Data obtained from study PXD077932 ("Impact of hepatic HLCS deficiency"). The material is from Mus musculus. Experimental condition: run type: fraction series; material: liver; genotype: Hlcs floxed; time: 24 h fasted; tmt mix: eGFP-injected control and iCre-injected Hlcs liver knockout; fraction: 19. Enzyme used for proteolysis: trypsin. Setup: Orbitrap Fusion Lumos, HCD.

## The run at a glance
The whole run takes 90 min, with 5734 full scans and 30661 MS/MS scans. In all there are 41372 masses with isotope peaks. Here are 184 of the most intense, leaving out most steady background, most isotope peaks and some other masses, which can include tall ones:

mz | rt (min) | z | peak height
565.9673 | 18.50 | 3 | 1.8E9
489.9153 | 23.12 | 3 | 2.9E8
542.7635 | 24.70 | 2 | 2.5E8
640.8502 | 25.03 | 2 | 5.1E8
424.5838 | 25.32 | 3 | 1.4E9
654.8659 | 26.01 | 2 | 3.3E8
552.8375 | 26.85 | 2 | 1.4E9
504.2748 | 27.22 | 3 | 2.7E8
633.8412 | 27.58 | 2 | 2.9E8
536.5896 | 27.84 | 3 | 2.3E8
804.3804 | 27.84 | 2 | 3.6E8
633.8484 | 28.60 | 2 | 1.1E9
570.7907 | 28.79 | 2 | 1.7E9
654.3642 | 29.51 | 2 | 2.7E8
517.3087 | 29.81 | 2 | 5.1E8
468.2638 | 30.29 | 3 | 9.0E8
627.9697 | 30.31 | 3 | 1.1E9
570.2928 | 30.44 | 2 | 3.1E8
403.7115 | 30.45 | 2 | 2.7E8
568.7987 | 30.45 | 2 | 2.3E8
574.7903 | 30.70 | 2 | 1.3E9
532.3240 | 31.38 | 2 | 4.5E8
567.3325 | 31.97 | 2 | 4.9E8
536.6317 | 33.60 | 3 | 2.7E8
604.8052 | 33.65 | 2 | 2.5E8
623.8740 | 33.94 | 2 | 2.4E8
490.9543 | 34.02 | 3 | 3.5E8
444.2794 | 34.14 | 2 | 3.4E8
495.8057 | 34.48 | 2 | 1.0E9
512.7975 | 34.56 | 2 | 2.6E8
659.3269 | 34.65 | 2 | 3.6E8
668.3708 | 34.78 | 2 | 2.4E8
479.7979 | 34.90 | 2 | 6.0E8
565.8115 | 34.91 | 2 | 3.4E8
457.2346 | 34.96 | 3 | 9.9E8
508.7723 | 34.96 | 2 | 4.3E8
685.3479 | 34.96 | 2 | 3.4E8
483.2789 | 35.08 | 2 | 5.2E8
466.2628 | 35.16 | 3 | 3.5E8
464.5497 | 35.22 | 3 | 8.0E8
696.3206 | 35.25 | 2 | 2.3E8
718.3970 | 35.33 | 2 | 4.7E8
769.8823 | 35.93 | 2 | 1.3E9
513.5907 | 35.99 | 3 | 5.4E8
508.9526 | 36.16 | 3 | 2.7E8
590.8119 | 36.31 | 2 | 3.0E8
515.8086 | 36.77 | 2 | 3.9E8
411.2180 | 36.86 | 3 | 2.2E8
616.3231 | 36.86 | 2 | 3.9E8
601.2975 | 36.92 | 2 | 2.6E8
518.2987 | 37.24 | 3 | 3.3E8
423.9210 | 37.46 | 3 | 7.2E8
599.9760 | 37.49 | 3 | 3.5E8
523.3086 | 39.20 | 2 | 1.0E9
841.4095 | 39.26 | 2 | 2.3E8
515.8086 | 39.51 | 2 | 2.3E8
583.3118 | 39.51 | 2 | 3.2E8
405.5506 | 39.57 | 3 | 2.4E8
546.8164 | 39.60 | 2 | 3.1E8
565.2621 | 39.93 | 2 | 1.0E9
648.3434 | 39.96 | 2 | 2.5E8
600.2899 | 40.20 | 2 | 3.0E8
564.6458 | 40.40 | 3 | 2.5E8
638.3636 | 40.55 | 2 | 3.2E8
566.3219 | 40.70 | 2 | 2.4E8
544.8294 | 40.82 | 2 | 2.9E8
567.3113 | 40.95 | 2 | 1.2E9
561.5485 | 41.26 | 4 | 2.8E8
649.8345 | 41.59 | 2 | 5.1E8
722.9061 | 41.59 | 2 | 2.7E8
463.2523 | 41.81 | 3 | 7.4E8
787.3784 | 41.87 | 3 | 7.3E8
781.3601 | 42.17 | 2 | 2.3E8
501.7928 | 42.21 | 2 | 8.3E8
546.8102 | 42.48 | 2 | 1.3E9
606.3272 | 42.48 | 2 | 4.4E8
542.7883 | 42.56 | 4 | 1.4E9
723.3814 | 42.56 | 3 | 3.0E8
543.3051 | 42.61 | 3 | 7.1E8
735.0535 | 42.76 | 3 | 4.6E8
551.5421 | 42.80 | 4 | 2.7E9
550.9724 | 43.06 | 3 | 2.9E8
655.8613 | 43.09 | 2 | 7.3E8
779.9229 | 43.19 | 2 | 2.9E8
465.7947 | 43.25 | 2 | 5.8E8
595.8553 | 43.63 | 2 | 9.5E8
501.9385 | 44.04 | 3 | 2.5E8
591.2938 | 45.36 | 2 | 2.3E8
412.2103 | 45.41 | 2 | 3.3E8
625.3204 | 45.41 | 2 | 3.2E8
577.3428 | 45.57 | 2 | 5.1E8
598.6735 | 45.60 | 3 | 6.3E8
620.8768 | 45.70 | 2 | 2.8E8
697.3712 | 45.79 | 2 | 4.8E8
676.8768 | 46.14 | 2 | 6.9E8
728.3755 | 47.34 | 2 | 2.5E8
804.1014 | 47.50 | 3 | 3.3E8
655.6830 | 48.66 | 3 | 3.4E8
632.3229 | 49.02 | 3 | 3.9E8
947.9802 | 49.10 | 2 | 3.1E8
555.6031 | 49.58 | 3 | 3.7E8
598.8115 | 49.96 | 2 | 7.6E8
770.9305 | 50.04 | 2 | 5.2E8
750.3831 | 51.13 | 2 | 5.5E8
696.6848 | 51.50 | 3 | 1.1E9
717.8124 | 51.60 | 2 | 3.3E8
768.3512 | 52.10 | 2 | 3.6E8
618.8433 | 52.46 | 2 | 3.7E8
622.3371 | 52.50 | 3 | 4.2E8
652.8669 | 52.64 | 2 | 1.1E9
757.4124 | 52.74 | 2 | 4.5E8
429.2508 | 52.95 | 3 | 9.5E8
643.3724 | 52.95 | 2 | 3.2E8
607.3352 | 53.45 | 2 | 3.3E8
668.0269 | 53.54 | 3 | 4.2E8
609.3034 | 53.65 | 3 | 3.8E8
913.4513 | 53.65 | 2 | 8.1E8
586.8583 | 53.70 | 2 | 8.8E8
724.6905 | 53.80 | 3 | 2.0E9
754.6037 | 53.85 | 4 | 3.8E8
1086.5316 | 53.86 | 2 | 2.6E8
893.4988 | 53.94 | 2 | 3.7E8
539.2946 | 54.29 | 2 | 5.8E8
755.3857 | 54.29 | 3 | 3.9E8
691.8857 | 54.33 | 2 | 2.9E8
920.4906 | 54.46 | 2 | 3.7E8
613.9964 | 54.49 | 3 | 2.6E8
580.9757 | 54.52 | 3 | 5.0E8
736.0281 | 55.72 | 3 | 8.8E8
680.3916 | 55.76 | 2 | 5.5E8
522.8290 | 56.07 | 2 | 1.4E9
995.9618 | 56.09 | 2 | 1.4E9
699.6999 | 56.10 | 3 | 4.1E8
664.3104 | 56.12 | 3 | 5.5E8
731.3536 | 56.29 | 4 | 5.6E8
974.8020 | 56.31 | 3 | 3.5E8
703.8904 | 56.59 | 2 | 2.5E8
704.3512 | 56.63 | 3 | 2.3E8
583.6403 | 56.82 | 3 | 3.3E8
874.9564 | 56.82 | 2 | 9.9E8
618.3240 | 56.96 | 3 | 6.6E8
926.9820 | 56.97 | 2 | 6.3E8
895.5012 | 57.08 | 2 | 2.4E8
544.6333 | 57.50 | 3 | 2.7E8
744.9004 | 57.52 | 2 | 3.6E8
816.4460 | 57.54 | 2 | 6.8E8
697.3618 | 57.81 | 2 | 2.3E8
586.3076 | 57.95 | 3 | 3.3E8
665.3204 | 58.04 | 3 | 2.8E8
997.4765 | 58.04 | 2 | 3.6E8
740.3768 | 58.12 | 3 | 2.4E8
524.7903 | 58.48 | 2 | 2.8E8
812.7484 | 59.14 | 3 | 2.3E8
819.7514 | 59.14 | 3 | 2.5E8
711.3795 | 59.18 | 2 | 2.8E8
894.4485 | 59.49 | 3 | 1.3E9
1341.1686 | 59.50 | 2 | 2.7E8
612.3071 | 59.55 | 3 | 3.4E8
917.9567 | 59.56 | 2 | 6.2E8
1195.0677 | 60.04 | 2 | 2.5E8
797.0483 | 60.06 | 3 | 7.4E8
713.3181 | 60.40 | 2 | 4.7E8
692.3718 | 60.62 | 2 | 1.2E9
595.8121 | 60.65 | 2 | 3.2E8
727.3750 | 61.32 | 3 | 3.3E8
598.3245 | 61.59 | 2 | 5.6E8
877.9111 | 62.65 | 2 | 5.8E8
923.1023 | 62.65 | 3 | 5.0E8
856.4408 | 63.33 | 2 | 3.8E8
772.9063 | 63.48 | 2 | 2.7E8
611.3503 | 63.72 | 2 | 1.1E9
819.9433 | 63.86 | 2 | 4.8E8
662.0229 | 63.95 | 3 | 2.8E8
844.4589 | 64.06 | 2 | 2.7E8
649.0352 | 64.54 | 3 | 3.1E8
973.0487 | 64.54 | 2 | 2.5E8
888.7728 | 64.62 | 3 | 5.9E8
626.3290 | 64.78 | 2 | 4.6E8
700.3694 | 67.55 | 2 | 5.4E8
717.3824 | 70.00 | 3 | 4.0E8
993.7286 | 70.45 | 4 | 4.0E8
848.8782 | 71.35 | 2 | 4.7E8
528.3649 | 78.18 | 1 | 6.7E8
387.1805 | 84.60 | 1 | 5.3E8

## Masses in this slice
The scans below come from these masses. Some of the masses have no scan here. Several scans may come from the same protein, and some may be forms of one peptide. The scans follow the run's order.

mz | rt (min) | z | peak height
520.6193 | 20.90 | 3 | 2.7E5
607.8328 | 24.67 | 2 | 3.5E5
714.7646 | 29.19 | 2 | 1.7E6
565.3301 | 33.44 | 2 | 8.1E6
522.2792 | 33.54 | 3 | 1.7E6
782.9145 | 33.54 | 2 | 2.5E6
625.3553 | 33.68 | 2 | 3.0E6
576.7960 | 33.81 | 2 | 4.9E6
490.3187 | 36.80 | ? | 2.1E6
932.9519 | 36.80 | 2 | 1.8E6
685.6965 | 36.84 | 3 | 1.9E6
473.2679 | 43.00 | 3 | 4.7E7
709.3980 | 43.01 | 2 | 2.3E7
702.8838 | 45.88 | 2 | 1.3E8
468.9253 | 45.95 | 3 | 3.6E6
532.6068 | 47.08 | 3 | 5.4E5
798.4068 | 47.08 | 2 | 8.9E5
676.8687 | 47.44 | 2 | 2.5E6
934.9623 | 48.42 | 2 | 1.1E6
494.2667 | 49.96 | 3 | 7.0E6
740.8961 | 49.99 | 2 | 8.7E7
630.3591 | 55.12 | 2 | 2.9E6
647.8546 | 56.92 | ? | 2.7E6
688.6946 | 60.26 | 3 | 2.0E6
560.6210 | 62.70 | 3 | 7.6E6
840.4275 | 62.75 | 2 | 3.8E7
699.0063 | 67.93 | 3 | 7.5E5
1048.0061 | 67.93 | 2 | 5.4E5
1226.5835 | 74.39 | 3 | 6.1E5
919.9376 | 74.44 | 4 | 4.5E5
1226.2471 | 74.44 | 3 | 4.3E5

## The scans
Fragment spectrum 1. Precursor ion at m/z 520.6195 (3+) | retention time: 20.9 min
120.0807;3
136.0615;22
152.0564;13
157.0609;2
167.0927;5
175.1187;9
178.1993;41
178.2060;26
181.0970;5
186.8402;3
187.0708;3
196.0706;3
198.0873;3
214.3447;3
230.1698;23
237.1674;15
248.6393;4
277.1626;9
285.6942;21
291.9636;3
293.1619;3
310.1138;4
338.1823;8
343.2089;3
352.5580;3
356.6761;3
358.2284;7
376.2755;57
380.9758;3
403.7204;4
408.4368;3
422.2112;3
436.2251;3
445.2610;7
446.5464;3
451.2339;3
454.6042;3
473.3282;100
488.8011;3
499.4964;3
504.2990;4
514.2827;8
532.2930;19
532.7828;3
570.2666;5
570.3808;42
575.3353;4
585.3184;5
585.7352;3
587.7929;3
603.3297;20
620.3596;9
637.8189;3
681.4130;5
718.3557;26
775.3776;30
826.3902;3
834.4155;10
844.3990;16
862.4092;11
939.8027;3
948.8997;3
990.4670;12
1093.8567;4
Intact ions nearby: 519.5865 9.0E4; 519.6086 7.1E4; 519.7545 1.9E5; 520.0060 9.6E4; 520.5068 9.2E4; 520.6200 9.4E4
Ranked matches:
1. (+229.16)-QSSADGSQPPK(+229.16) - confident
Peak annotations: {"473.3282": "y2", "376.2755": "y1", "570.3808": "y3", "775.3776": "b6", "718.3557": "b5", "230.1698": "cleaved tag", "285.6942": "y3++", "603.3297": "b4", "532.2930": "b3", "844.3990": "b7-H2O", "237.1674": "y2++", "990.4670": "b8", "862.4092": "b7", "834.4155": "a7", "514.2827": "b3-H2O", "358.2284": "b1", "445.2610": "b2", "585.3184": "b4-H2O", "681.4130": "y4-NH3", "575.3353": "a4", "504.2990": "a3", "187.0708": "internal AD"}

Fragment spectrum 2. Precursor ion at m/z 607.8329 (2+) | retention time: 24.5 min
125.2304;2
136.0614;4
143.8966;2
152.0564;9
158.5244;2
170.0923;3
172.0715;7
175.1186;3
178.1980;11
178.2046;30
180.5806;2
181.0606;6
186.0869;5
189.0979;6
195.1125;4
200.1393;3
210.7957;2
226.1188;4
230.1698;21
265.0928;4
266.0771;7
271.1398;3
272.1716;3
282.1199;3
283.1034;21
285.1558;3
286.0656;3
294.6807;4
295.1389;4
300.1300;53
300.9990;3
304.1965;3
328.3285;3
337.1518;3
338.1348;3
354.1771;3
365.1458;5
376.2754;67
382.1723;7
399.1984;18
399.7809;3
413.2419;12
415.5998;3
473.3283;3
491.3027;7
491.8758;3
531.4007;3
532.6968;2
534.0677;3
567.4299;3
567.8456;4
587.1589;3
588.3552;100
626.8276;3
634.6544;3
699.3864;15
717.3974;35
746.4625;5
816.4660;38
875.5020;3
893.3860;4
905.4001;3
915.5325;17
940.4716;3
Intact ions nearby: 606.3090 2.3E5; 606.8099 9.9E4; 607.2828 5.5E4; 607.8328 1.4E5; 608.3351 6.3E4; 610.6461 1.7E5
Ranked matches:
1. NGQVVEPDK(+229.16) - confident
Peak annotations: {"588.3552": "y3", "376.2754": "y1", "300.1300": "b3", "816.4660": "y5", "717.3974": "y4", "230.1698": "cleaved tag", "283.1034": "b3-NH3", "399.1984": "b4", "915.5325": "y6", "699.3864": "y4-H2O", "172.0715": "b2", "491.3027": "y2", "382.1723": "b4-NH3", "186.0869": "internal GQ", "282.1199": "b3-H2O", "285.1558": "internal GQV"}

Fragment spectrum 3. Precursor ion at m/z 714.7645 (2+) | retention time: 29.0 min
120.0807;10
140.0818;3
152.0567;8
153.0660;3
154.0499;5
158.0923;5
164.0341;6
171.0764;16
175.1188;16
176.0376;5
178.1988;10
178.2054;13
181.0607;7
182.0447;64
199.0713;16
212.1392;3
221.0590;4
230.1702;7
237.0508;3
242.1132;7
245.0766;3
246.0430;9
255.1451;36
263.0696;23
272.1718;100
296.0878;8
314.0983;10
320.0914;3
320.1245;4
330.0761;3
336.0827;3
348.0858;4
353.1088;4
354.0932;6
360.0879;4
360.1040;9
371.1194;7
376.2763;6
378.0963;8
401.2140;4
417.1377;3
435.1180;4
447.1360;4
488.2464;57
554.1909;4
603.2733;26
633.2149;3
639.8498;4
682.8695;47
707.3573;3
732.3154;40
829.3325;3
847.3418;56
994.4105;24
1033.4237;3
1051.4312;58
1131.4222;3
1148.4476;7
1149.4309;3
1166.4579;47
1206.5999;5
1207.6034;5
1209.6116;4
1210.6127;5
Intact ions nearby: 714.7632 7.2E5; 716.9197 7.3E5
Ranked matches:
1. DM(+15.99)DGFDEDSEPR - confident
Peak annotations: {"272.1718": "y2", "1051.4312": "y9", "488.2464": "y4", "847.3418": "y7", "1166.4579": "y10", "732.3154": "y6", "255.1451": "y2-NH3", "603.2733": "y5", "994.4105": "y8", "263.0696": "b2", "199.0713": "b2-CH4SO", "175.1188": "y1", "120.0807": "F immonium", "314.0983": "b3-CH4SO", "360.1040": "internal DED", "378.0963": "b3", "371.1194": "b4-CH4SO", "1148.4476": "y10-H2O", "158.0923": "y1-NH3", "435.1180": "b4", "401.2140": "y3", "360.0879": "b3-H2O", "447.1360": "internal DEDS", "320.1245": "internal DGF", "829.3325": "y7-H2O", "633.2149": "b6-CH4SO", "1033.4237": "y9-H2O", "1149.4309": "y10-NH3", "245.0766": "internal DE", "320.0914": "internal M(+15.99)DG"}

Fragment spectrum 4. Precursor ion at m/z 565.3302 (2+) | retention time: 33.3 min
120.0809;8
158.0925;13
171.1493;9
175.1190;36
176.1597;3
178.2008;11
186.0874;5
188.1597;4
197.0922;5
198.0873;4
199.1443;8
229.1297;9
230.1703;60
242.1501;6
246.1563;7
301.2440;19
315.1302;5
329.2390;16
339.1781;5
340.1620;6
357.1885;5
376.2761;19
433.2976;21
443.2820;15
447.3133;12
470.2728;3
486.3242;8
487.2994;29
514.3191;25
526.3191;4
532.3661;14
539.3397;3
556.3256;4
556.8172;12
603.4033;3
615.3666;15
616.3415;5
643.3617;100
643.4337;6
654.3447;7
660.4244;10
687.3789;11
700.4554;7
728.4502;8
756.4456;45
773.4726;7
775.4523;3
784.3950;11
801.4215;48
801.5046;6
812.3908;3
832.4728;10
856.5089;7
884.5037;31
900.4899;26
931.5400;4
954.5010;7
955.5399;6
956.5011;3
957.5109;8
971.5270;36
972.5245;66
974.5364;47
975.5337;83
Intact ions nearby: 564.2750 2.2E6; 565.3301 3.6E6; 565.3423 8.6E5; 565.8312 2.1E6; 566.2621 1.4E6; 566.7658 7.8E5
Ranked matches:
1. (+229.16)-VNAELQAR - confident
Peak annotations: {"643.3617": "b4", "230.1703": "cleaved tag", "801.4215": "y7", "756.4456": "b5", "175.1190": "y1", "884.5037": "b6", "487.2994": "y4", "514.3191": "b3", "301.2440": "a1", "329.2390": "b1", "443.2820": "b2", "615.3666": "a4", "158.0925": "y1-NH3", "556.8172": "precursor-NH3++", "687.3789": "y6", "784.3950": "y7-NH3", "229.1297": "y2-NH3", "486.3242": "a3", "728.4502": "a5", "856.5089": "a6", "246.1563": "y2", "955.5399": "b7", "242.1501": "internal LQ", "315.1302": "internal NAE", "357.1885": "y3-NH3", "616.3415": "y5", "186.0874": "internal NA", "556.3256": "precursor-H2O++", "470.2728": "y4-NH3"}

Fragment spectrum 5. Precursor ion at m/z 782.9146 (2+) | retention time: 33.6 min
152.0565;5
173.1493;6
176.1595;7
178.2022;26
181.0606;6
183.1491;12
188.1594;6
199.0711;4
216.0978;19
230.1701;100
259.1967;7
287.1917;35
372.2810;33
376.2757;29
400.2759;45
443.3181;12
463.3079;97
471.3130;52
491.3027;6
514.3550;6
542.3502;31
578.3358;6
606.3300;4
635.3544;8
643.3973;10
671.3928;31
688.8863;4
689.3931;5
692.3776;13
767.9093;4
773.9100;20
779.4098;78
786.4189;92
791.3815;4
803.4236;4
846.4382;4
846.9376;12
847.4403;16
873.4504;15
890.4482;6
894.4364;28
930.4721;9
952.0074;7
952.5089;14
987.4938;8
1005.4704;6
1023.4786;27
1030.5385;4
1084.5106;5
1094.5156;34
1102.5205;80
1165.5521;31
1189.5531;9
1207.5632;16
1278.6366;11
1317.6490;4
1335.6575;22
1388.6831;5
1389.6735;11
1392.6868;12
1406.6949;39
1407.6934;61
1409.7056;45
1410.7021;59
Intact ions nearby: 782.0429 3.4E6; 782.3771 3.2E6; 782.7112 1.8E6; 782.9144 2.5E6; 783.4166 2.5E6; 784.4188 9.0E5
Ranked matches:
1. (+229.16)-GLAAEDSGGDSK(+229.16) - confident
Peak annotations: {"230.1701": "cleaved tag", "463.3079": "y2", "786.4189": "b6", "1102.5205": "b10", "779.4098": "y6", "471.3130": "b3", "400.2759": "b2", "287.1917": "b1", "1094.5156": "y9", "372.2810": "a2", "542.3502": "b4", "671.3928": "b5", "1165.5521": "y10", "376.2757": "y1", "894.4364": "y7", "1023.4786": "y8", "773.9100": "precursor-H2O++", "873.4504": "b7", "692.3776": "y5", "443.3181": "a3", "1278.6366": "y11", "643.3973": "a5", "930.4721": "b8", "1189.5531": "b11", "635.3544": "y4", "987.4938": "b9", "259.1967": "a1", "578.3358": "y3", "514.3550": "a4", "1005.4704": "y8-H2O", "1084.5106": "b10-H2O"}

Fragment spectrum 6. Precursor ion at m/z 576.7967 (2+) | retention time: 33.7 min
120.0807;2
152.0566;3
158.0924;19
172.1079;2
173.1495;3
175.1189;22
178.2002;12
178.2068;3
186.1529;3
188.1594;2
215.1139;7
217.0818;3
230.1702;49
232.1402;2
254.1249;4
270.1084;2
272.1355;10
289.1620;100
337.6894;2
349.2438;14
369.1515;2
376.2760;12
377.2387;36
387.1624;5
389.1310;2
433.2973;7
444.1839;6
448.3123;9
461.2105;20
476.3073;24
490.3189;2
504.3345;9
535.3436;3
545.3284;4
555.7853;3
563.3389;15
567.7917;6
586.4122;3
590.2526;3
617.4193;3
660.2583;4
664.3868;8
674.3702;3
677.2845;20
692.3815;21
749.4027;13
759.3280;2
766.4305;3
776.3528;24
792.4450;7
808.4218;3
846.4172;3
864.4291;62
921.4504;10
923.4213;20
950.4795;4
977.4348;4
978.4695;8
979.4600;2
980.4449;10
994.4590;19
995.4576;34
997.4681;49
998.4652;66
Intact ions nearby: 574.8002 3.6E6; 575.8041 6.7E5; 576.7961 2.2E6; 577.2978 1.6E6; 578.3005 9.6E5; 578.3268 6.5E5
Ranked matches:
1. (+229.16)-FVSEGDGGR - confident
Peak annotations: {"289.1620": "y3", "864.4291": "b6", "230.1702": "cleaved tag", "377.2387": "b1", "476.3073": "b2", "776.3528": "y8", "175.1189": "y1", "692.3815": "b4", "461.2105": "y5", "677.2845": "y7", "158.0924": "y1-NH3", "563.3389": "b3", "349.2438": "a1", "749.4027": "b5", "921.4504": "b7", "272.1355": "y3-NH3", "448.3123": "a2", "978.4695": "b8", "664.3868": "a4", "215.1139": "y2-NH3", "444.1839": "y5-NH3", "567.7917": "precursor-H2O++", "387.1624": "y4-NH3", "545.3284": "b3-H2O", "950.4795": "a8", "660.2583": "y7-NH3", "590.2526": "y6", "846.4172": "b6-H2O", "674.3702": "b4-H2O", "535.3436": "a3", "217.0818": "internal SE", "389.1310": "internal SEGD", "759.3280": "y8-NH3", "232.1402": "y2", "120.0807": "F immonium"}

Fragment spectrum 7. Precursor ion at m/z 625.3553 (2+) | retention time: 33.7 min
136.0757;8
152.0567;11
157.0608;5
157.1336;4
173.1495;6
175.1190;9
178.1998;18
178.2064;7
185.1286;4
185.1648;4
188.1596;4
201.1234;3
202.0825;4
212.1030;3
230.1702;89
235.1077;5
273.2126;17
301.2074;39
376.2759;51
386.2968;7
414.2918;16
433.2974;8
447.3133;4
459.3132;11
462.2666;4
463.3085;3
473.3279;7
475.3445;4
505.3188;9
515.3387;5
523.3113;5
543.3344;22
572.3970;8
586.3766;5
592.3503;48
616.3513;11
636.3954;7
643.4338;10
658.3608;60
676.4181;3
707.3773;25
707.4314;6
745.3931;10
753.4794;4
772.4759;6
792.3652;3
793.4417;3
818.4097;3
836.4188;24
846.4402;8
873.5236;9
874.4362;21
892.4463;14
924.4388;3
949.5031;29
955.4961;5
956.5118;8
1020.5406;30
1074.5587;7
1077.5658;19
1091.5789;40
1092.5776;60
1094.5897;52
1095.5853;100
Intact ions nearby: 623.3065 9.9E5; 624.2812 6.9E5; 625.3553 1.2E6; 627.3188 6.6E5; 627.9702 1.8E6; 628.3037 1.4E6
Ranked matches:
1. (+229.16)-ALEDSEK(+229.16) - confident
Peak annotations: {"230.1702": "cleaved tag", "658.3608": "b4", "376.2759": "y1", "592.3503": "y3", "301.2074": "b1", "949.5031": "y6", "707.3773": "y4", "836.4188": "y5", "543.3344": "b3", "874.4362": "b6", "273.2126": "a1", "414.2918": "b2", "616.3513": "precursor-H2O++", "745.3931": "b5", "505.3188": "y2", "846.4402": "a6", "386.2968": "a2", "515.3387": "a3", "818.4097": "y5-H2O"}

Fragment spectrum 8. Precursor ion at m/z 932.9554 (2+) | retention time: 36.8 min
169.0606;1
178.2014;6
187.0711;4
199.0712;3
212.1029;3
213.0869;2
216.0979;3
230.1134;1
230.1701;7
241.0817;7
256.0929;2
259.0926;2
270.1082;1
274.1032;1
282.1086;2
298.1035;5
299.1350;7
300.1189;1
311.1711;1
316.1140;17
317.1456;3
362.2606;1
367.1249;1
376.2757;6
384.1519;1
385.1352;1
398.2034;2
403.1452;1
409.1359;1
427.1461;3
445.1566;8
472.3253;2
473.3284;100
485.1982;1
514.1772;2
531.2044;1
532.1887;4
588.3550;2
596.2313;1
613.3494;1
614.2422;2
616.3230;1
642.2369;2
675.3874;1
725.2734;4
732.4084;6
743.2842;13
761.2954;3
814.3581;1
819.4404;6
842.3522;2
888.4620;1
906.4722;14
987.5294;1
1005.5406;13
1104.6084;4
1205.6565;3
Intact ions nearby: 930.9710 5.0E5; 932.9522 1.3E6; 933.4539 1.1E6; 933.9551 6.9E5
Ranked matches:
1. (+42.01)-SEGESQTVVSSGSDPK(+229.16) - confident
Peak annotations: {"473.3284": "y2", "316.1140": "b3", "906.4722": "y7", "1005.5406": "y8", "743.2842": "b7-H2O", "445.1566": "b4", "230.1701": "cleaved tag", "241.0817": "b2-H2O", "299.1350": "internal SQT-H2O", "376.2757": "y1", "819.4404": "y6", "732.4084": "y5", "298.1035": "b3-H2O", "187.0711": "internal EG", "532.1887": "b5", "1104.6084": "y9", "761.2954": "b7", "427.1461": "b4-H2O", "1205.6565": "y10", "216.0979": "internal SQ", "317.1456": "internal SQT", "212.1029": "internal QT-H2O", "588.3550": "y3", "514.1772": "b5-H2O", "256.0929": "internal GES-H2O", "642.2369": "b6-H2O", "842.3522": "b8-H2O", "259.0926": "b2", "213.0869": "internal DP", "282.1086": "internal SDP-H2O", "987.5294": "y8-H2O", "230.1134": "internal QT", "274.1032": "internal GES", "675.3874": "y4", "300.1189": "internal SDP", "169.0606": "internal EG-H2O", "888.4620": "y7-H2O", "403.1452": "internal EGES"}

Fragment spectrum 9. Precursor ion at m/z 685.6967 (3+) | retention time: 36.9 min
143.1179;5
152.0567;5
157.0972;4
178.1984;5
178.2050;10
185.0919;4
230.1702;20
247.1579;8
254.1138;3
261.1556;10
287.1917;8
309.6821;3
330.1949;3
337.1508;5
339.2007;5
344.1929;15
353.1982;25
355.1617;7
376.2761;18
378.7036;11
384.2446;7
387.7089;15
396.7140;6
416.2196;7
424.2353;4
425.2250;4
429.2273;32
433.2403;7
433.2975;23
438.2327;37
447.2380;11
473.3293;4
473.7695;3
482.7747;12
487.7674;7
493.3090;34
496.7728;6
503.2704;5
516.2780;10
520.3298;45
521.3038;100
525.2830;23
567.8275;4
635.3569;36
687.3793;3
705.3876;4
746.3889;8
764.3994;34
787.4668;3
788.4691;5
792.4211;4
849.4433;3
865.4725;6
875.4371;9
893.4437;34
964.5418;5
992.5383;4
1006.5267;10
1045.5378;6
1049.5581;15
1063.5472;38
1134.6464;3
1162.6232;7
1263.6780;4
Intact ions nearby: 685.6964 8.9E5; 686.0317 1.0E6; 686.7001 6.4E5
Ranked matches:
1. (+229.16)-GPHPSSTVGLEEDSGK(+229.16) - confident
Peak annotations: {"521.3038": "b3", "520.3298": "y3", "1063.5472": "y8", "438.2327": "b7-H2O++", "635.3569": "y4", "493.3090": "a3", "893.4437": "y6", "764.3994": "y5", "353.1982": "b5++", "525.2830": "b9++", "433.2975": "y2", "230.1702": "cleaved tag", "376.2761": "y1", "1049.5581": "b9", "387.7089": "b6-H2O++", "344.1929": "b5-H2O++", "447.2380": "b7++", "1006.5267": "y7", "516.2780": "b9-H2O++", "261.1556": "b3++", "875.4371": "y6-H2O", "287.1917": "b1", "746.3889": "y5-H2O", "487.7674": "b8-H2O++", "384.2446": "b2", "396.7140": "b6++", "1045.5378": "y8-H2O", "496.7728": "b8++", "964.5418": "a8", "992.5383": "b8", "185.0919": "internal PS", "157.0972": "internal VG", "705.3876": "b5", "792.4211": "b6", "687.3793": "b5-H2O", "309.6821": "b4++"}

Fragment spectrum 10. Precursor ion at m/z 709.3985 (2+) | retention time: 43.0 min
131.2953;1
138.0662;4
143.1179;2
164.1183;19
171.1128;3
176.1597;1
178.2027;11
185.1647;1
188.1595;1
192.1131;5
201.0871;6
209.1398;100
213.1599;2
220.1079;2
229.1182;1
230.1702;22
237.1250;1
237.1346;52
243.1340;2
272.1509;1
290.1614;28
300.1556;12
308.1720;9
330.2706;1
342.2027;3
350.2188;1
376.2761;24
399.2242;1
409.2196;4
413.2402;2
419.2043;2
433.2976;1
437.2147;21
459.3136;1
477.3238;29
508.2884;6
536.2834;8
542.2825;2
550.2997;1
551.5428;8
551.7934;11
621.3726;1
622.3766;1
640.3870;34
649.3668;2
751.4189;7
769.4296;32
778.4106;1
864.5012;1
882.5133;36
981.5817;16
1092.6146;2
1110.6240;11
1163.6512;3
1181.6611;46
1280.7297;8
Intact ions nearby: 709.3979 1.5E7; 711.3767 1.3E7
Ranked matches:
1. HVAEVLEYTK(+229.16) - confident
Peak annotations: {"209.1398": "a2", "237.1346": "b2", "1181.6611": "y8", "882.5133": "y5", "640.3870": "y3", "769.4296": "y4", "477.3238": "y2", "290.1614": "b3-H2O", "376.2761": "y1", "230.1702": "cleaved tag", "437.2147": "b4", "981.5817": "y6", "300.1556": "internal VAE", "1110.6240": "y7", "308.1720": "b3", "536.2834": "b5", "1280.7297": "y9", "751.4189": "y4-H2O", "201.0871": "internal AE", "508.2884": "a5", "409.2196": "a4", "1163.6512": "y8-H2O", "171.1128": "internal VA", "342.2027": "internal EVL", "649.3668": "b6", "413.2402": "internal AEVL", "243.1340": "internal LE", "1092.6146": "y7-H2O", "143.1179": "internal VA-CO", "419.2043": "b4-H2O", "213.1599": "internal VL", "185.1647": "internal VL-CO", "399.2242": "internal VAEV", "778.4106": "b7", "622.3766": "y3-H2O", "864.5012": "y5-H2O", "621.3726": "a6", "229.1182": "internal EV", "459.3136": "y2-H2O"}

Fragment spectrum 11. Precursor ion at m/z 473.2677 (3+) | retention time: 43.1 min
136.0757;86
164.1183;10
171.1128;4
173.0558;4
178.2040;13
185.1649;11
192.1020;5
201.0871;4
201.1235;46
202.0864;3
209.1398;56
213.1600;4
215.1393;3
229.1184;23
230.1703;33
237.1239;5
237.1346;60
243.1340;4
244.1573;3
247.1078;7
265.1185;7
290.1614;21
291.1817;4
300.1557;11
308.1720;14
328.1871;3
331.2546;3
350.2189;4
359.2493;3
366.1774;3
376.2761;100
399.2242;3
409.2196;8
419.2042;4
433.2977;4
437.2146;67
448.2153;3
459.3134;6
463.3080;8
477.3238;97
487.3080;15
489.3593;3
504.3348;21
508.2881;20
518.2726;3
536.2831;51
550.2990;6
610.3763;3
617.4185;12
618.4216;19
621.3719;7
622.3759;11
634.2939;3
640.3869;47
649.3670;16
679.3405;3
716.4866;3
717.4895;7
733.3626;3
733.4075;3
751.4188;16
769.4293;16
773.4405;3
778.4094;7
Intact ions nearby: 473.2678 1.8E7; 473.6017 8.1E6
Same neutral mass as scan 10, in a different charge state and at about the same time. The peaks in common include that scan's b4, b5, b6, b7, y1, y2, y3 and y4.
Ranked matches:
1. HVAEVLEYTK(+229.16) - confident
Peak annotations: {"376.2761": "y1", "477.3238": "y2", "136.0757": "Y immonium", "437.2146": "b4", "237.1346": "b2", "209.1398": "a2", "536.2831": "b5", "640.3869": "y3", "201.1235": "internal EV-CO", "230.1703": "cleaved tag", "229.1184": "internal EV", "290.1614": "b3-H2O", "508.2881": "a5", "649.3670": "b6", "751.4188": "y4-H2O", "769.4293": "y4", "308.1720": "b3", "622.3759": "y3-H2O", "185.1649": "internal VL-CO", "300.1557": "internal VAE", "409.2196": "a4", "265.1185": "internal YT", "778.4094": "b7", "621.3719": "a6", "247.1078": "internal YT-H2O", "459.3134": "y2-H2O", "237.1239": "internal YT-CO", "201.0871": "internal AE", "243.1340": "internal LE", "419.2042": "b4-H2O", "171.1128": "internal VA", "213.1600": "internal VL", "518.2726": "b5-H2O", "359.2493": "y1-NH3", "215.1393": "internal LE-CO", "399.2242": "internal VAEV"}

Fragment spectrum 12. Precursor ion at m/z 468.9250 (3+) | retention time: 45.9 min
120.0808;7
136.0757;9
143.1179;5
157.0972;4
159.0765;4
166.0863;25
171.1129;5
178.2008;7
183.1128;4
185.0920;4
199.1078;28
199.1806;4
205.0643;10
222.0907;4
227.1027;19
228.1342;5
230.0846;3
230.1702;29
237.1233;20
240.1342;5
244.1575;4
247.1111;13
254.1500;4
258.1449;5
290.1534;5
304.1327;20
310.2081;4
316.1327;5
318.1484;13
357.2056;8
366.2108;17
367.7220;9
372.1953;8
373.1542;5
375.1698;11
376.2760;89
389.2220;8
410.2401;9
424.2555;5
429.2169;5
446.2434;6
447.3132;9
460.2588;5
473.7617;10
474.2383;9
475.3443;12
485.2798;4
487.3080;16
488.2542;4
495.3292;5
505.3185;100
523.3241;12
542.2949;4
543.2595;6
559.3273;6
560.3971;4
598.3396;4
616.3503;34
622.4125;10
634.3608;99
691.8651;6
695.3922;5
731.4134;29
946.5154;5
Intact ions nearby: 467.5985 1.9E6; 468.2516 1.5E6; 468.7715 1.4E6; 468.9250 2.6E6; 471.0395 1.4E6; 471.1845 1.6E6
Ranked matches:
1. VM(+15.99)GLGLSPEEK(+229.16) - confident
Peak annotations: {"505.3185": "y2", "634.3608": "y3", "376.2760": "y1", "616.3503": "y3-H2O", "731.4134": "y4", "230.1702": "cleaved tag", "199.1078": "internal PE-CO", "304.1327": "b3", "227.1027": "internal PE", "366.2108": "y4++", "487.3080": "y2-H2O", "247.1111": "b2", "318.1484": "internal M(+15.99)GL", "523.3241": "b6-CH4SO", "375.1698": "internal M(+15.99)GLG", "205.0643": "internal M(+15.99)G", "410.2401": "b5-CH4SO", "474.2383": "b5", "357.2056": "y4-H2O++", "446.2434": "a5", "240.1342": "b3-CH4SO", "258.1449": "internal GLS", "143.1179": "internal GL-CO", "228.1342": "internal GLG", "171.1129": "internal GL", "185.0920": "internal SP", "183.1128": "b2-CH4SO", "157.0972": "internal SP-CO", "244.1575": "y2-H2O++"}

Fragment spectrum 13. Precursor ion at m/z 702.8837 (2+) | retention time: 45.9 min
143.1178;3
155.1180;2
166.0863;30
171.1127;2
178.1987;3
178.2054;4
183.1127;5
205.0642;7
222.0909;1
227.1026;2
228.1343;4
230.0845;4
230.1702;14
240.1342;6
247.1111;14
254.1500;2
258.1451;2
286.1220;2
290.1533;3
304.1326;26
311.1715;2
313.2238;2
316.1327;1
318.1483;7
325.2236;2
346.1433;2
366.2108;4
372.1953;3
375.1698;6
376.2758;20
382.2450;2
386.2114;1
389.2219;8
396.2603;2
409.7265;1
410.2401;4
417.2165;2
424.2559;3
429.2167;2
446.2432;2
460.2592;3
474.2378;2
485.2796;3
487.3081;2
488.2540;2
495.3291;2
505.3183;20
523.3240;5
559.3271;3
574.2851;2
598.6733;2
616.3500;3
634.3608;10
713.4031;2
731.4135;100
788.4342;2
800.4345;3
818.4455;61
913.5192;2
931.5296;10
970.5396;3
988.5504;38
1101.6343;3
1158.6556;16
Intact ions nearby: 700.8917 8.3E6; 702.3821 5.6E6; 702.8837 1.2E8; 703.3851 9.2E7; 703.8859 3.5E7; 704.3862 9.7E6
The same neutral mass as scan 12, at another charge and at about the same time. Recurring here: that scan's b2, b3, b5, y1, y2, y3 and y4.
Ranked matches:
1. VM(+15.99)GLGLSPEEK(+229.16) - confident
Peak annotations: {"731.4135": "y4", "818.4455": "y5", "988.5504": "y7", "304.1326": "b3", "376.2758": "y1", "505.3183": "y2", "1158.6556": "y9", "247.1111": "b2", "230.1702": "cleaved tag", "931.5296": "y6", "634.3608": "y3", "389.2219": "a4", "205.0642": "internal M(+15.99)G", "318.1483": "internal M(+15.99)GL", "375.1698": "internal M(+15.99)GLG", "240.1342": "b3-CH4SO", "183.1127": "b2-CH4SO", "523.3240": "b6-CH4SO", "410.2401": "b5-CH4SO", "228.1343": "internal GLG", "800.4345": "y5-H2O", "970.5396": "y7-H2O", "1101.6343": "y8", "616.3500": "y3-H2O", "143.1178": "internal GL-CO", "258.1451": "internal GLS", "487.3081": "y2-H2O", "171.1127": "internal GL", "713.4031": "y4-H2O", "446.2432": "a5", "417.2165": "b4", "474.2378": "b5", "286.1220": "b3-H2O", "227.1026": "internal PE", "913.5192": "y6-H2O", "409.7265": "y5++"}

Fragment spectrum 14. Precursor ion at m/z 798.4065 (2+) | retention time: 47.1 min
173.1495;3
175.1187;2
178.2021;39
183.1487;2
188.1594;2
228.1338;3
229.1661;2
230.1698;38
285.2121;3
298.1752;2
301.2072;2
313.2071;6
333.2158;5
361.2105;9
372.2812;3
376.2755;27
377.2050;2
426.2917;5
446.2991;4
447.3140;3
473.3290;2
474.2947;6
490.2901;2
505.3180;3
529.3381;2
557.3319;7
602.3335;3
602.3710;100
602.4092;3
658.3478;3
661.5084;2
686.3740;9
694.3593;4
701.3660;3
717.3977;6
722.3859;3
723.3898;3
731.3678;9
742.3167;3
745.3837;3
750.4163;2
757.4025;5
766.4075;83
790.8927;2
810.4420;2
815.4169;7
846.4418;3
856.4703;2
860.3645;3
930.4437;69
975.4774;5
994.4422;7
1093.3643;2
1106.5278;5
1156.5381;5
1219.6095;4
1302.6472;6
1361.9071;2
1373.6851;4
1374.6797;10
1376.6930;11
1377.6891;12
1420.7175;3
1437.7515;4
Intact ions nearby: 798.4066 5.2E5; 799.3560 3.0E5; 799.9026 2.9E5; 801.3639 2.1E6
Ranked matches:
1. (+229.16)-M(+15.99)LMEEDPEK(+229.16) - confident
Peak annotations: {"602.3710": "y3", "766.4075": "precursor-CH4SO++", "930.4437": "b6-CH4SO", "230.1698": "cleaved tag", "376.2755": "y1", "686.3740": "b4-CH4SO", "815.4169": "b5-CH4SO", "557.3319": "b3-CH4SO", "994.4422": "b6", "717.3977": "y4", "426.2917": "b2-CH4SO", "975.4774": "y6", "1106.5278": "y7", "1156.5381": "b8-CH4SO", "1219.6095": "y8", "505.3180": "y2", "846.4418": "y5", "377.2050": "b1", "490.2901": "b2"}

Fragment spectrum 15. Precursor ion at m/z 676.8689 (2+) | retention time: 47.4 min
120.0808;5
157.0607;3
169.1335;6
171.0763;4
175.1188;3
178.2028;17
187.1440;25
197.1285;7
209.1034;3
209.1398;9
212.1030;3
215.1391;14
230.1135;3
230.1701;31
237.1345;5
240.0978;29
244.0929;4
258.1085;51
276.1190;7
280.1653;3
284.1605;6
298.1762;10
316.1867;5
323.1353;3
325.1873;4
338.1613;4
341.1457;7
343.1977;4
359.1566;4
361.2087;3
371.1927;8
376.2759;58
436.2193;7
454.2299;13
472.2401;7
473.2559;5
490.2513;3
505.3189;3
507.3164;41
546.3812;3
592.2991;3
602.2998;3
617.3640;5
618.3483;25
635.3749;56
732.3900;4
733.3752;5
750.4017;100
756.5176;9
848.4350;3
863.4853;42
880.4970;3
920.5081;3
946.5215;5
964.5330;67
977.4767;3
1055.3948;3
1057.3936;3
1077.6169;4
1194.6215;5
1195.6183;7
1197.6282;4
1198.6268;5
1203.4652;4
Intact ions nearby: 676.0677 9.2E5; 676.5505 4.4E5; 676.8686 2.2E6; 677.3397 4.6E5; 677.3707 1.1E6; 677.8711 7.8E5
Ranked matches:
1. SSTITIDQMK(+229.16) - confident
Peak annotations: {"750.4017": "y4", "964.5330": "y6", "376.2759": "y1", "635.3749": "y3", "258.1085": "b3-H2O", "863.4853": "y5", "507.3164": "y2", "230.1701": "cleaved tag", "618.3483": "y3-NH3", "187.1440": "internal TI-CO", "215.1391": "internal TI", "298.1762": "internal TIT-H2O", "371.1927": "b4-H2O", "276.1190": "b3", "197.1285": "internal TI-H2O", "472.2401": "b5-H2O", "733.3752": "y4-NH3", "617.3640": "y3-H2O", "946.5215": "y6-H2O", "316.1867": "internal TIT", "244.0929": "internal DQ", "1077.6169": "y7", "732.3900": "y4-H2O", "157.0607": "b2-H2O", "490.2513": "b5"}

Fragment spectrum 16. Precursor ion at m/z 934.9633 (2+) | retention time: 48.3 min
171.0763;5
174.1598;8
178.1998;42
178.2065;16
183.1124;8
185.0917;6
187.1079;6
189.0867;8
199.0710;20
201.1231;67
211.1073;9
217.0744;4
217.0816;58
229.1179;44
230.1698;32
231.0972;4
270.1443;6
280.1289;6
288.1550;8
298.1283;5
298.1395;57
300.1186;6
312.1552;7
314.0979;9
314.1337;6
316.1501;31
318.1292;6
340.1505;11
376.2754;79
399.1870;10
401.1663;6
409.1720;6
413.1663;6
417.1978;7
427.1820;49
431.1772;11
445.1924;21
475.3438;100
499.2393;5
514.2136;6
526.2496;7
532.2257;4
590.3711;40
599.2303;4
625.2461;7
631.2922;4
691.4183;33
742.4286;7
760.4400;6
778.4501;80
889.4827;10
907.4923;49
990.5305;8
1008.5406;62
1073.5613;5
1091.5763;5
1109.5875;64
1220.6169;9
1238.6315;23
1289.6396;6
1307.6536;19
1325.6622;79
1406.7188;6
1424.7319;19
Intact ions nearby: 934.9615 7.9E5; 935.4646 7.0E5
Ranked matches:
1. DLSEVSETTESTDVK(+229.16) - confident
Peak annotations: {"475.3438": "y2", "778.4501": "y5", "376.2754": "y1", "1325.6622": "y10", "201.1231": "a2", "1109.5875": "y8", "1008.5406": "y7", "217.0816": "internal SE", "298.1395": "b3-H2O", "427.1820": "b4-H2O", "907.4923": "y6", "229.1179": "b2", "590.3711": "y3", "691.4183": "y4", "230.1698": "cleaved tag", "316.1501": "b3", "1238.6315": "y9", "445.1924": "b4", "199.0710": "internal SE-H2O", "1424.7319": "y11", "1307.6536": "y10-H2O", "889.4827": "y6-H2O", "1220.6169": "y9-H2O", "211.1073": "b2-H2O", "189.0867": "internal ST", "288.1550": "a3", "990.5305": "y7-H2O", "526.2496": "b5-H2O", "417.1978": "a4", "760.4400": "y5-H2O", "300.1186": "internal SET-H2O", "318.1292": "internal SET", "187.1079": "internal VS", "1406.7188": "y11-H2O", "1091.5763": "y8-H2O", "171.0763": "internal ST-H2O", "631.2922": "b6", "231.0972": "internal ET"}

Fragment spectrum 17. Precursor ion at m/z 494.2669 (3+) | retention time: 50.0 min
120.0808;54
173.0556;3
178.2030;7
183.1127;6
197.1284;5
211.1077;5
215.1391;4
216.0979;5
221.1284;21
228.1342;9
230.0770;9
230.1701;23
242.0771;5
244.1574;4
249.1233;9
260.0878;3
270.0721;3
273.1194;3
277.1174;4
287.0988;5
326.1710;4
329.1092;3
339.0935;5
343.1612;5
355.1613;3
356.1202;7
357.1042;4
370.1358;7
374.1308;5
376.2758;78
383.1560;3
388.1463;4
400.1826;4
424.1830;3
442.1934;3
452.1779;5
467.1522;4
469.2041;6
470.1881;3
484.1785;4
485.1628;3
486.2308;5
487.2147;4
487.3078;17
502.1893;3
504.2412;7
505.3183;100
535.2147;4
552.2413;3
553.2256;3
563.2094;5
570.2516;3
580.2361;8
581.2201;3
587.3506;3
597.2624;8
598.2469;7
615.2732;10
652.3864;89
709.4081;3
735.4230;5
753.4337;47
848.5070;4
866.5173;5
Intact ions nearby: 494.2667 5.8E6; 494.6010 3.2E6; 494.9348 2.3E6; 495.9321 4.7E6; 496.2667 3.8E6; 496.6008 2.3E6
Ranked matches:
1. LNDGSQITFEK(+229.16) - confident
Peak annotations: {"505.3183": "y2", "652.3864": "y3", "376.2758": "y1", "120.0808": "F immonium", "753.4337": "y4", "230.1701": "cleaved tag", "221.1284": "internal TF-CO", "487.3078": "y2-H2O", "615.2732": "b6", "228.1342": "b2", "230.0770": "internal ND", "249.1233": "internal TF", "597.2624": "b6-H2O", "598.2469": "b6-NH3", "469.2041": "b5-H2O", "242.0771": "internal DGS-H2O", "343.1612": "b3", "287.0988": "internal NDG", "374.1308": "internal NDGS", "216.0979": "internal SQ", "197.1284": "internal IT-H2O", "211.1077": "b2-NH3", "866.5173": "y5", "735.4230": "y4-H2O", "215.1391": "internal IT", "244.1574": "y2-H2O++", "487.2147": "b5", "388.1463": "internal DGSQ", "400.1826": "b4", "277.1174": "internal FE", "848.5070": "y5-H2O", "260.0878": "internal DGS", "383.1560": "b4-NH3", "173.0556": "internal DG", "273.1194": "internal GSQ", "470.1881": "b5-NH3"}

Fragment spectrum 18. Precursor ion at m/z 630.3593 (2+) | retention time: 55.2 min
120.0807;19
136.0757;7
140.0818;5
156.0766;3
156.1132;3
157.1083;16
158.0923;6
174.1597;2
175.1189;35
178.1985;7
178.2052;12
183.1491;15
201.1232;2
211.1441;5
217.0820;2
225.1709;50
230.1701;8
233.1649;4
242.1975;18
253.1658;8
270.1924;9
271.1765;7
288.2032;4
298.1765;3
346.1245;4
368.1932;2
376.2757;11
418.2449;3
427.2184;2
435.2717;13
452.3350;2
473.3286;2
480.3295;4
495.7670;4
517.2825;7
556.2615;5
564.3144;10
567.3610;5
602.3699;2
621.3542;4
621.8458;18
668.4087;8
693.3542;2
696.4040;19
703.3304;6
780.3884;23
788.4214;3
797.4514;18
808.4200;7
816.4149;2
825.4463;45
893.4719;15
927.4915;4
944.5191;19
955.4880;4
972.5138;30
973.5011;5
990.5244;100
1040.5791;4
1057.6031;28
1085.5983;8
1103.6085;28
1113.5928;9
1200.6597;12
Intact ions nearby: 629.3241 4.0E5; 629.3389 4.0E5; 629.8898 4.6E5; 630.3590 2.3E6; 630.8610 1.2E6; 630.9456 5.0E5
Ranked matches:
1. RIPLSEEFLR - confident
Peak annotations: {"990.5244": "y8", "825.4463": "b7", "175.1189": "y1", "972.5138": "b8", "1103.6085": "y9", "1057.6031": "a9", "780.3884": "y6", "944.5191": "a8", "696.4040": "b6", "120.0807": "F immonium", "797.4514": "a7", "621.8458": "precursor-NH3++", "242.1975": "a2", "157.1083": "y1-H2O", "893.4719": "y7", "183.1491": "internal IP-CO", "435.2717": "y3", "564.3144": "y4", "270.1924": "b2", "668.4087": "a6", "253.1658": "b2-NH3", "1085.5983": "b9", "271.1765": "y2-NH3", "808.4200": "b7-NH3", "158.0923": "y1-NH3", "703.3304": "internal PLSEEF", "973.5011": "y8-NH3", "211.1441": "internal IP", "567.3610": "b5", "556.2615": "internal PLSEE", "346.1245": "internal SEE", "495.7670": "y8++", "955.4880": "b8-NH3", "621.3542": "precursor-H2O++", "480.3295": "b4", "288.2032": "y2", "418.2449": "y3-NH3", "298.1765": "internal PLS", "427.2184": "internal PLSE", "452.3350": "a4", "201.1232": "internal LS", "693.3542": "y5", "217.0820": "internal SE"}

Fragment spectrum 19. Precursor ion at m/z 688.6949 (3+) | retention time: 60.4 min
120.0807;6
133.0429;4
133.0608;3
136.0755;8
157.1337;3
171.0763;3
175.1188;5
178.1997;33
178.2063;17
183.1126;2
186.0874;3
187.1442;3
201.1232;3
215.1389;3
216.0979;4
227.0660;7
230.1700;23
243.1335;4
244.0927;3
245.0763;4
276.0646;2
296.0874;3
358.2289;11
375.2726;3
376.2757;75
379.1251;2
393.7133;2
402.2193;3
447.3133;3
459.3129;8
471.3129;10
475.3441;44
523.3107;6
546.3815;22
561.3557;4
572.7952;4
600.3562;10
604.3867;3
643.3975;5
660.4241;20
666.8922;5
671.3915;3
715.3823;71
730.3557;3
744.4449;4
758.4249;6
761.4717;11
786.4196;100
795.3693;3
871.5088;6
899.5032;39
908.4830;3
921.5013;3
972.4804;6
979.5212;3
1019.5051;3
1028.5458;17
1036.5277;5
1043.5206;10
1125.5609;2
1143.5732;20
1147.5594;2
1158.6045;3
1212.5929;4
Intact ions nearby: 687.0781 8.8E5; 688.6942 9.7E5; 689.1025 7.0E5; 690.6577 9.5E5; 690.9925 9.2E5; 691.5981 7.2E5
Ranked matches:
1. (+229.16)-QLEDAIEDC(+57.02)TNAVK(+229.16) - confident
Peak annotations: {"786.4196": "b5", "376.2757": "y1", "715.3823": "b4", "475.3441": "y2", "899.5032": "b6", "230.1700": "cleaved tag", "546.3815": "y3", "660.4241": "y4", "1143.5732": "b8", "1028.5458": "b7", "761.4717": "y5", "358.2289": "b1", "471.3129": "b2", "600.3562": "b3", "227.0660": "internal ED-H2O", "871.5088": "a6", "758.4249": "a5", "643.3975": "y4-NH3", "1036.5277": "y7", "243.1335": "internal LE", "216.0979": "internal TN", "744.4449": "y5-NH3", "245.0763": "internal ED", "133.0429": "C(cam) immonium", "921.5013": "y6", "186.0874": "internal NA", "1019.5051": "y7-NH3", "215.1389": "internal LE-CO", "1147.5594": "y8-H2O", "276.0646": "internal DC(+57.02)", "1125.5609": "b8-H2O"}

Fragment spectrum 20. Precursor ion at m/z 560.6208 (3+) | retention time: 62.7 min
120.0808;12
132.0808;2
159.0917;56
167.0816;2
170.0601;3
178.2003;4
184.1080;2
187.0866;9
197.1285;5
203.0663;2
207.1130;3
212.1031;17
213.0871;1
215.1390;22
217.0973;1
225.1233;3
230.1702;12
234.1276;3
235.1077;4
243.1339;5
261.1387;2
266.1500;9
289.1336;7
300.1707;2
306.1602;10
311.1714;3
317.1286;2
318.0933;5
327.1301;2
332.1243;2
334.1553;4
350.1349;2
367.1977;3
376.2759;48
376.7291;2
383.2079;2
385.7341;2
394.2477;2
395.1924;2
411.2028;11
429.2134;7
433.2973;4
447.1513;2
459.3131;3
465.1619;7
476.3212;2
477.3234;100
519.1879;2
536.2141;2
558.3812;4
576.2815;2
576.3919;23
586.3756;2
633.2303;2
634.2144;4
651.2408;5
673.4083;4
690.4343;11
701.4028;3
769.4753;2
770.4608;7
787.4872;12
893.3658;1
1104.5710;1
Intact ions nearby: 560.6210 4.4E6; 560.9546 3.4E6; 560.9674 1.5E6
Ranked matches:
1. ELWFSDDPNVTK(+229.16) - confident
Peak annotations: {"477.3234": "y2", "159.0917": "W immonium", "376.2759": "y1", "576.3919": "y3", "215.1390": "a2", "212.1031": "internal PN", "787.4872": "y5", "120.0808": "F immonium", "230.1702": "cleaved tag", "411.2028": "b3-H2O", "690.4343": "y4", "306.1602": "internal WF-CO", "465.1619": "internal FSDD", "429.2134": "b3", "770.4608": "y5-NH3", "243.1339": "b2", "318.0933": "internal SDD", "673.4083": "y4-NH3", "334.1553": "internal WF", "558.3812": "y3-H2O", "235.1077": "internal FS", "459.3131": "y2-H2O", "207.1130": "internal FS-CO", "311.1714": "internal PNV", "225.1233": "b2-H2O", "769.4753": "y5-H2O", "184.1080": "internal PN-CO", "394.2477": "y5++", "300.1707": "internal LW", "576.2815": "b4", "203.0663": "internal SD", "332.1243": "internal FSD-H2O", "350.1349": "internal FSD", "536.2141": "internal WFSD", "327.1301": "internal DPN", "385.7341": "y5-NH3++", "213.0871": "internal DP", "893.3658": "b7", "1104.5710": "y8", "217.0973": "internal FS-H2O"}

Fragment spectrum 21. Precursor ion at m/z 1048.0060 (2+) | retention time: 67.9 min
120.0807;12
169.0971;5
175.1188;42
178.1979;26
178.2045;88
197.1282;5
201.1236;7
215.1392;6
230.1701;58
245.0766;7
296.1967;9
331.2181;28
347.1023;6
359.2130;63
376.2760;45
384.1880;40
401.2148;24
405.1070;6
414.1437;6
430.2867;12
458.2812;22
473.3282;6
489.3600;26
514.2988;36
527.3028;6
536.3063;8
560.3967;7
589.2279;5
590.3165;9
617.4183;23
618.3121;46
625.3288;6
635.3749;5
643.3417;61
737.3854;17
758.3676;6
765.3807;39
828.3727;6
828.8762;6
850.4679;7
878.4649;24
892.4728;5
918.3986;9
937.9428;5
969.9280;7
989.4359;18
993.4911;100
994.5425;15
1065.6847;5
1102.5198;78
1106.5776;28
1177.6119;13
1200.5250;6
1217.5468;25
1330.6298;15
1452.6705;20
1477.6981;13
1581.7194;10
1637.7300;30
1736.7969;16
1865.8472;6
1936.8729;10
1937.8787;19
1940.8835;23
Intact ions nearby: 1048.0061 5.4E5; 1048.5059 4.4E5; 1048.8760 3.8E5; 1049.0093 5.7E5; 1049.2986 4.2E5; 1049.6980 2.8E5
Ranked matches:
1. (+229.16)-EVC(+57.02)FIDIAC(+57.02)DEIPER - confident
Peak annotations: {"993.4911": "b6", "1102.5198": "y9", "359.2130": "b1", "643.3417": "y5", "230.1701": "cleaved tag", "618.3121": "b3", "175.1188": "y1", "384.1880": "y3-NH3", "765.3807": "b4", "514.2988": "y4", "1637.7300": "y13", "1106.5776": "b7", "331.2181": "a1", "1217.5468": "y10", "401.2148": "y3", "878.4649": "b5", "458.2812": "b2", "1452.6705": "b10", "989.4359": "y8", "737.3854": "a4", "1736.7969": "y14", "1330.6298": "y11", "1177.6119": "b8", "1477.6981": "y12", "120.0807": "F immonium", "430.2867": "a2", "1581.7194": "b11", "590.3165": "a3", "918.3986": "y7", "245.0766": "internal DE", "850.4679": "a5", "347.1023": "internal AC(+57.02)D", "758.3676": "y6", "1200.5250": "y10-NH3", "405.1070": "internal C(+57.02)DE", "625.3288": "y5-H2O"}

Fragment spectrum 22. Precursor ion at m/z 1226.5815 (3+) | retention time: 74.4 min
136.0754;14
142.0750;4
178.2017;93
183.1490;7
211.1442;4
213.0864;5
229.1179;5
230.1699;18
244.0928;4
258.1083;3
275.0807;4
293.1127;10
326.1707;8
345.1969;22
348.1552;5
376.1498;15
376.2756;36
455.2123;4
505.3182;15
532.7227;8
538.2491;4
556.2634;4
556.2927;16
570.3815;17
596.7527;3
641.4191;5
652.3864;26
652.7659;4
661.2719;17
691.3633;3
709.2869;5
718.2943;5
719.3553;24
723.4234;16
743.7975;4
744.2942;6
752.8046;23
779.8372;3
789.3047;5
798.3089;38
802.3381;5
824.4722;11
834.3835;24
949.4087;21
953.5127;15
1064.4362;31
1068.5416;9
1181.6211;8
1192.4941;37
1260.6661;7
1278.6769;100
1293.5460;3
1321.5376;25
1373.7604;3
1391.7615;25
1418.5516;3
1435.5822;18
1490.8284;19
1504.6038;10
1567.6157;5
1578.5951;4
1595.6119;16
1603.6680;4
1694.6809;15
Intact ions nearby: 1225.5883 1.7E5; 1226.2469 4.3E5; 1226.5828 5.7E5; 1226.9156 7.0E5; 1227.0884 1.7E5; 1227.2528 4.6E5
Ranked matches:
1. (+229.16)-DPNYDDDQENC(+57.02)VYETVVLPLDETAFEK(+229.16) as its M+1 isotope - confident
Peak annotations: {"1278.6769": "y9", "1192.4941": "b8", "376.2756": "y1", "1064.4362": "b7", "652.3864": "y3", "1391.7615": "y10", "1321.5376": "b9", "834.3835": "b5", "719.3553": "b4", "345.1969": "b1", "949.4087": "b6", "1490.8284": "y11", "1435.5822": "b10", "230.1699": "cleaved tag", "723.4234": "y4", "556.2927": "b3", "1595.6119": "b11", "1694.6809": "b12", "505.3182": "y2", "953.5127": "y6", "136.0754": "Y immonium", "824.4722": "y5", "293.1127": "internal YE", "1068.5416": "y7", "326.1707": "internal PLD", "1181.6211": "y8", "183.1490": "internal LP-CO", "1260.6661": "y9-H2O", "348.1552": "internal AFE", "1567.6157": "a11", "229.1179": "internal LD", "275.0807": "internal NC(+57.02)", "244.0928": "internal DQ", "211.1442": "internal LP", "556.2634": "internal PLDET", "1578.5951": "b11-NH3", "455.2123": "internal PLDE", "258.1083": "internal QE", "1373.7604": "y10-H2O", "1293.5460": "a9", "691.3633": "a4", "1418.5516": "b10-NH3"}

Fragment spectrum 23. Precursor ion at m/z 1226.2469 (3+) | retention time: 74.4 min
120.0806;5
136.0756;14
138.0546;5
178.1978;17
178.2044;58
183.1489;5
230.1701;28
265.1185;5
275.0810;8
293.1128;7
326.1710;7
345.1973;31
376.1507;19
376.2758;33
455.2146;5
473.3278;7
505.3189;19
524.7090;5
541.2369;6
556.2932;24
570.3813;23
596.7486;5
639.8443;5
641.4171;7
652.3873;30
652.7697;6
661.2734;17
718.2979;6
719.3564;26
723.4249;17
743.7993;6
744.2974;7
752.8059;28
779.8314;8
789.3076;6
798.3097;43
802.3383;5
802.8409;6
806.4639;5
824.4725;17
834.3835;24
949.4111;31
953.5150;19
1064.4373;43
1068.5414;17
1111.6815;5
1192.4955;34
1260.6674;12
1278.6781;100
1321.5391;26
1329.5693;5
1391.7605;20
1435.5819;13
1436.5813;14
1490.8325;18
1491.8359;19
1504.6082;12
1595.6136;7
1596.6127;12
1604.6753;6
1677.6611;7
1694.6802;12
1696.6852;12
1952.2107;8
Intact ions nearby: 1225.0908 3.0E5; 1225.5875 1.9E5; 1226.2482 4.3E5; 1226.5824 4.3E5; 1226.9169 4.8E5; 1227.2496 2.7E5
Ranked matches:
1. (+229.16)-DPNYDDDQENC(+57.02)VYETVVLPLDETAFEK(+229.16) - confident
Peak annotations: {"1278.6781": "y9", "1064.4373": "b7", "1192.4955": "b8", "376.2758": "y1", "345.1973": "b1", "949.4111": "b6", "652.3873": "y3", "230.1701": "cleaved tag", "1321.5391": "b9", "719.3564": "b4", "834.3835": "b5", "556.2932": "b3", "1391.7605": "y10", "953.5150": "y6", "1491.8359": "y11 iso1", "505.3189": "y2", "1490.8325": "y11", "1068.5414": "y7", "723.4249": "y4", "824.4725": "y5", "136.0756": "Y immonium", "1436.5813": "b10 iso1", "1435.5819": "b10", "1694.6802": "b12", "1260.6674": "y9-H2O", "1596.6127": "b11 iso1", "275.0810": "internal NC(+57.02)", "1595.6136": "b11", "326.1710": "internal PLD", "293.1128": "internal YE", "1677.6611": "b12-NH3", "455.2146": "internal PLDE", "806.4639": "y5-H2O", "265.1185": "internal YE-CO", "639.8443": "y9++", "120.0806": "F immonium"}

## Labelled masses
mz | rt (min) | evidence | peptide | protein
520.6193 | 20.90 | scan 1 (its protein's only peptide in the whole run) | (+229.16)-QSSADGSQPPK(+229.16) | Rbbp5 (rests on one peptide)
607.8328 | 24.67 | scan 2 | NGQVVEPDK(+229.16) | Zc3h7b
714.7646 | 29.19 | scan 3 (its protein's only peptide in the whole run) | DM(+15.99)DGFDEDSEPR | Sdf4 (rests on one peptide)
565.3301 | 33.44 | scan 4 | (+229.16)-VNAELQAR | Aifm1
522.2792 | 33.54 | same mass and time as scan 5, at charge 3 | (+229.16)-GLAAEDSGGDSK(+229.16) | Naa10
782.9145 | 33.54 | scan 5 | (+229.16)-GLAAEDSGGDSK(+229.16) | Naa10
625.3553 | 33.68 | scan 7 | (+229.16)-ALEDSEK(+229.16) | Zc3h7b
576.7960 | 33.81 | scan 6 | (+229.16)-FVSEGDGGR | Pdcd4
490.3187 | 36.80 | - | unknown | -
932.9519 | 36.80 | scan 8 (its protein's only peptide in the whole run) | (+42.01)-SEGESQTVVSSGSDPK(+229.16) | Nrbp1 (rests on one peptide)
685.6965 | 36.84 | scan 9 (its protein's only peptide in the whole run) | (+229.16)-GPHPSSTVGLEEDSGK(+229.16) | Plekhg3 (rests on one peptide)
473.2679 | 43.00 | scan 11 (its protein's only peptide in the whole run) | HVAEVLEYTK(+229.16) | Eif2s1 (rests on one peptide)
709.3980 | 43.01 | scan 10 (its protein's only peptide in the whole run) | HVAEVLEYTK(+229.16) | Eif2s1 (rests on one peptide)
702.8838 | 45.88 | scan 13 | VM(+15.99)GLGLSPEEK(+229.16) | Aifm1
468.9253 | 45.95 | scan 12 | VM(+15.99)GLGLSPEEK(+229.16) | Aifm1
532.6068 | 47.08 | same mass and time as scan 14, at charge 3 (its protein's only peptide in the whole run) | (+229.16)-M(+15.99)LMEEDPEK(+229.16) | Coq7 (rests on one peptide)
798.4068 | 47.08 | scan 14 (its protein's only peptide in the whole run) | (+229.16)-M(+15.99)LMEEDPEK(+229.16) | Coq7 (rests on one peptide)
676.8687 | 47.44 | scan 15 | SSTITIDQMK(+229.16) | Pdcd4
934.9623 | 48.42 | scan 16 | DLSEVSETTESTDVK(+229.16) | Naa10
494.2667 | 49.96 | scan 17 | LNDGSQITFEK(+229.16) | Aifm1
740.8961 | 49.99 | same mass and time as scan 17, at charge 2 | LNDGSQITFEK(+229.16) | Aifm1
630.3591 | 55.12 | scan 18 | RIPLSEEFLR | Aox1
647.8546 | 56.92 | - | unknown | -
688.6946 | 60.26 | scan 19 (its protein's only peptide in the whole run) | (+229.16)-QLEDAIEDC(+57.02)TNAVK(+229.16) | Dnajc7 (rests on one peptide)
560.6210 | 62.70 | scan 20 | ELWFSDDPNVTK(+229.16) | Aifm1
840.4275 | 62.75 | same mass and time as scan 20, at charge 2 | ELWFSDDPNVTK(+229.16) | Aifm1
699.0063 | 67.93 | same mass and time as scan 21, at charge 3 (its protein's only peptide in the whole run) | (+229.16)-EVC(+57.02)FIDIAC(+57.02)DEIPER | Pitpnc1 (rests on one peptide)
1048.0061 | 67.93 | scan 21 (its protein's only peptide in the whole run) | (+229.16)-EVC(+57.02)FIDIAC(+57.02)DEIPER | Pitpnc1 (rests on one peptide)
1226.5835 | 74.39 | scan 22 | (+229.16)-DPNYDDDQENC(+57.02)VYETVVLPLDETAFEK(+229.16) as its M+1 isotope | Pdcd4
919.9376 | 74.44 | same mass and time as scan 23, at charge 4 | (+229.16)-DPNYDDDQENC(+57.02)VYETVVLPLDETAFEK(+229.16) | Pdcd4
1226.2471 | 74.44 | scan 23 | (+229.16)-DPNYDDDQENC(+57.02)VYETVVLPLDETAFEK(+229.16) | Pdcd4

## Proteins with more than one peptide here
- Scans 2 and 7: 2 peptides of Zinc finger CCCH type containing 7B (Zc3h7b, F8VPP8). These scans cover residues 101-107 and 704-712 of its 982 residues.
- Scans 4, 12, 13, 17 and 20: 4 peptides of Apoptosis-inducing factor 1, mitochondrial (Aifm1, Q9Z0X1). These scans cover residues 98-108, 177-188, 244-254 and 422-429 of its 612 residues.
- Scans 5 and 16: 2 peptides of N-alpha-acetyltransferase 10 (Naa10, Q9QY36). These scans cover residues 199-225 of its 235 residues.
- Scans 6, 15, 22 and 23: 3 peptides of Programmed cell death protein 4 (Pdcd4, Q61823). These scans cover residues 140-166, 393-402 and 455-463 of its 469 residues.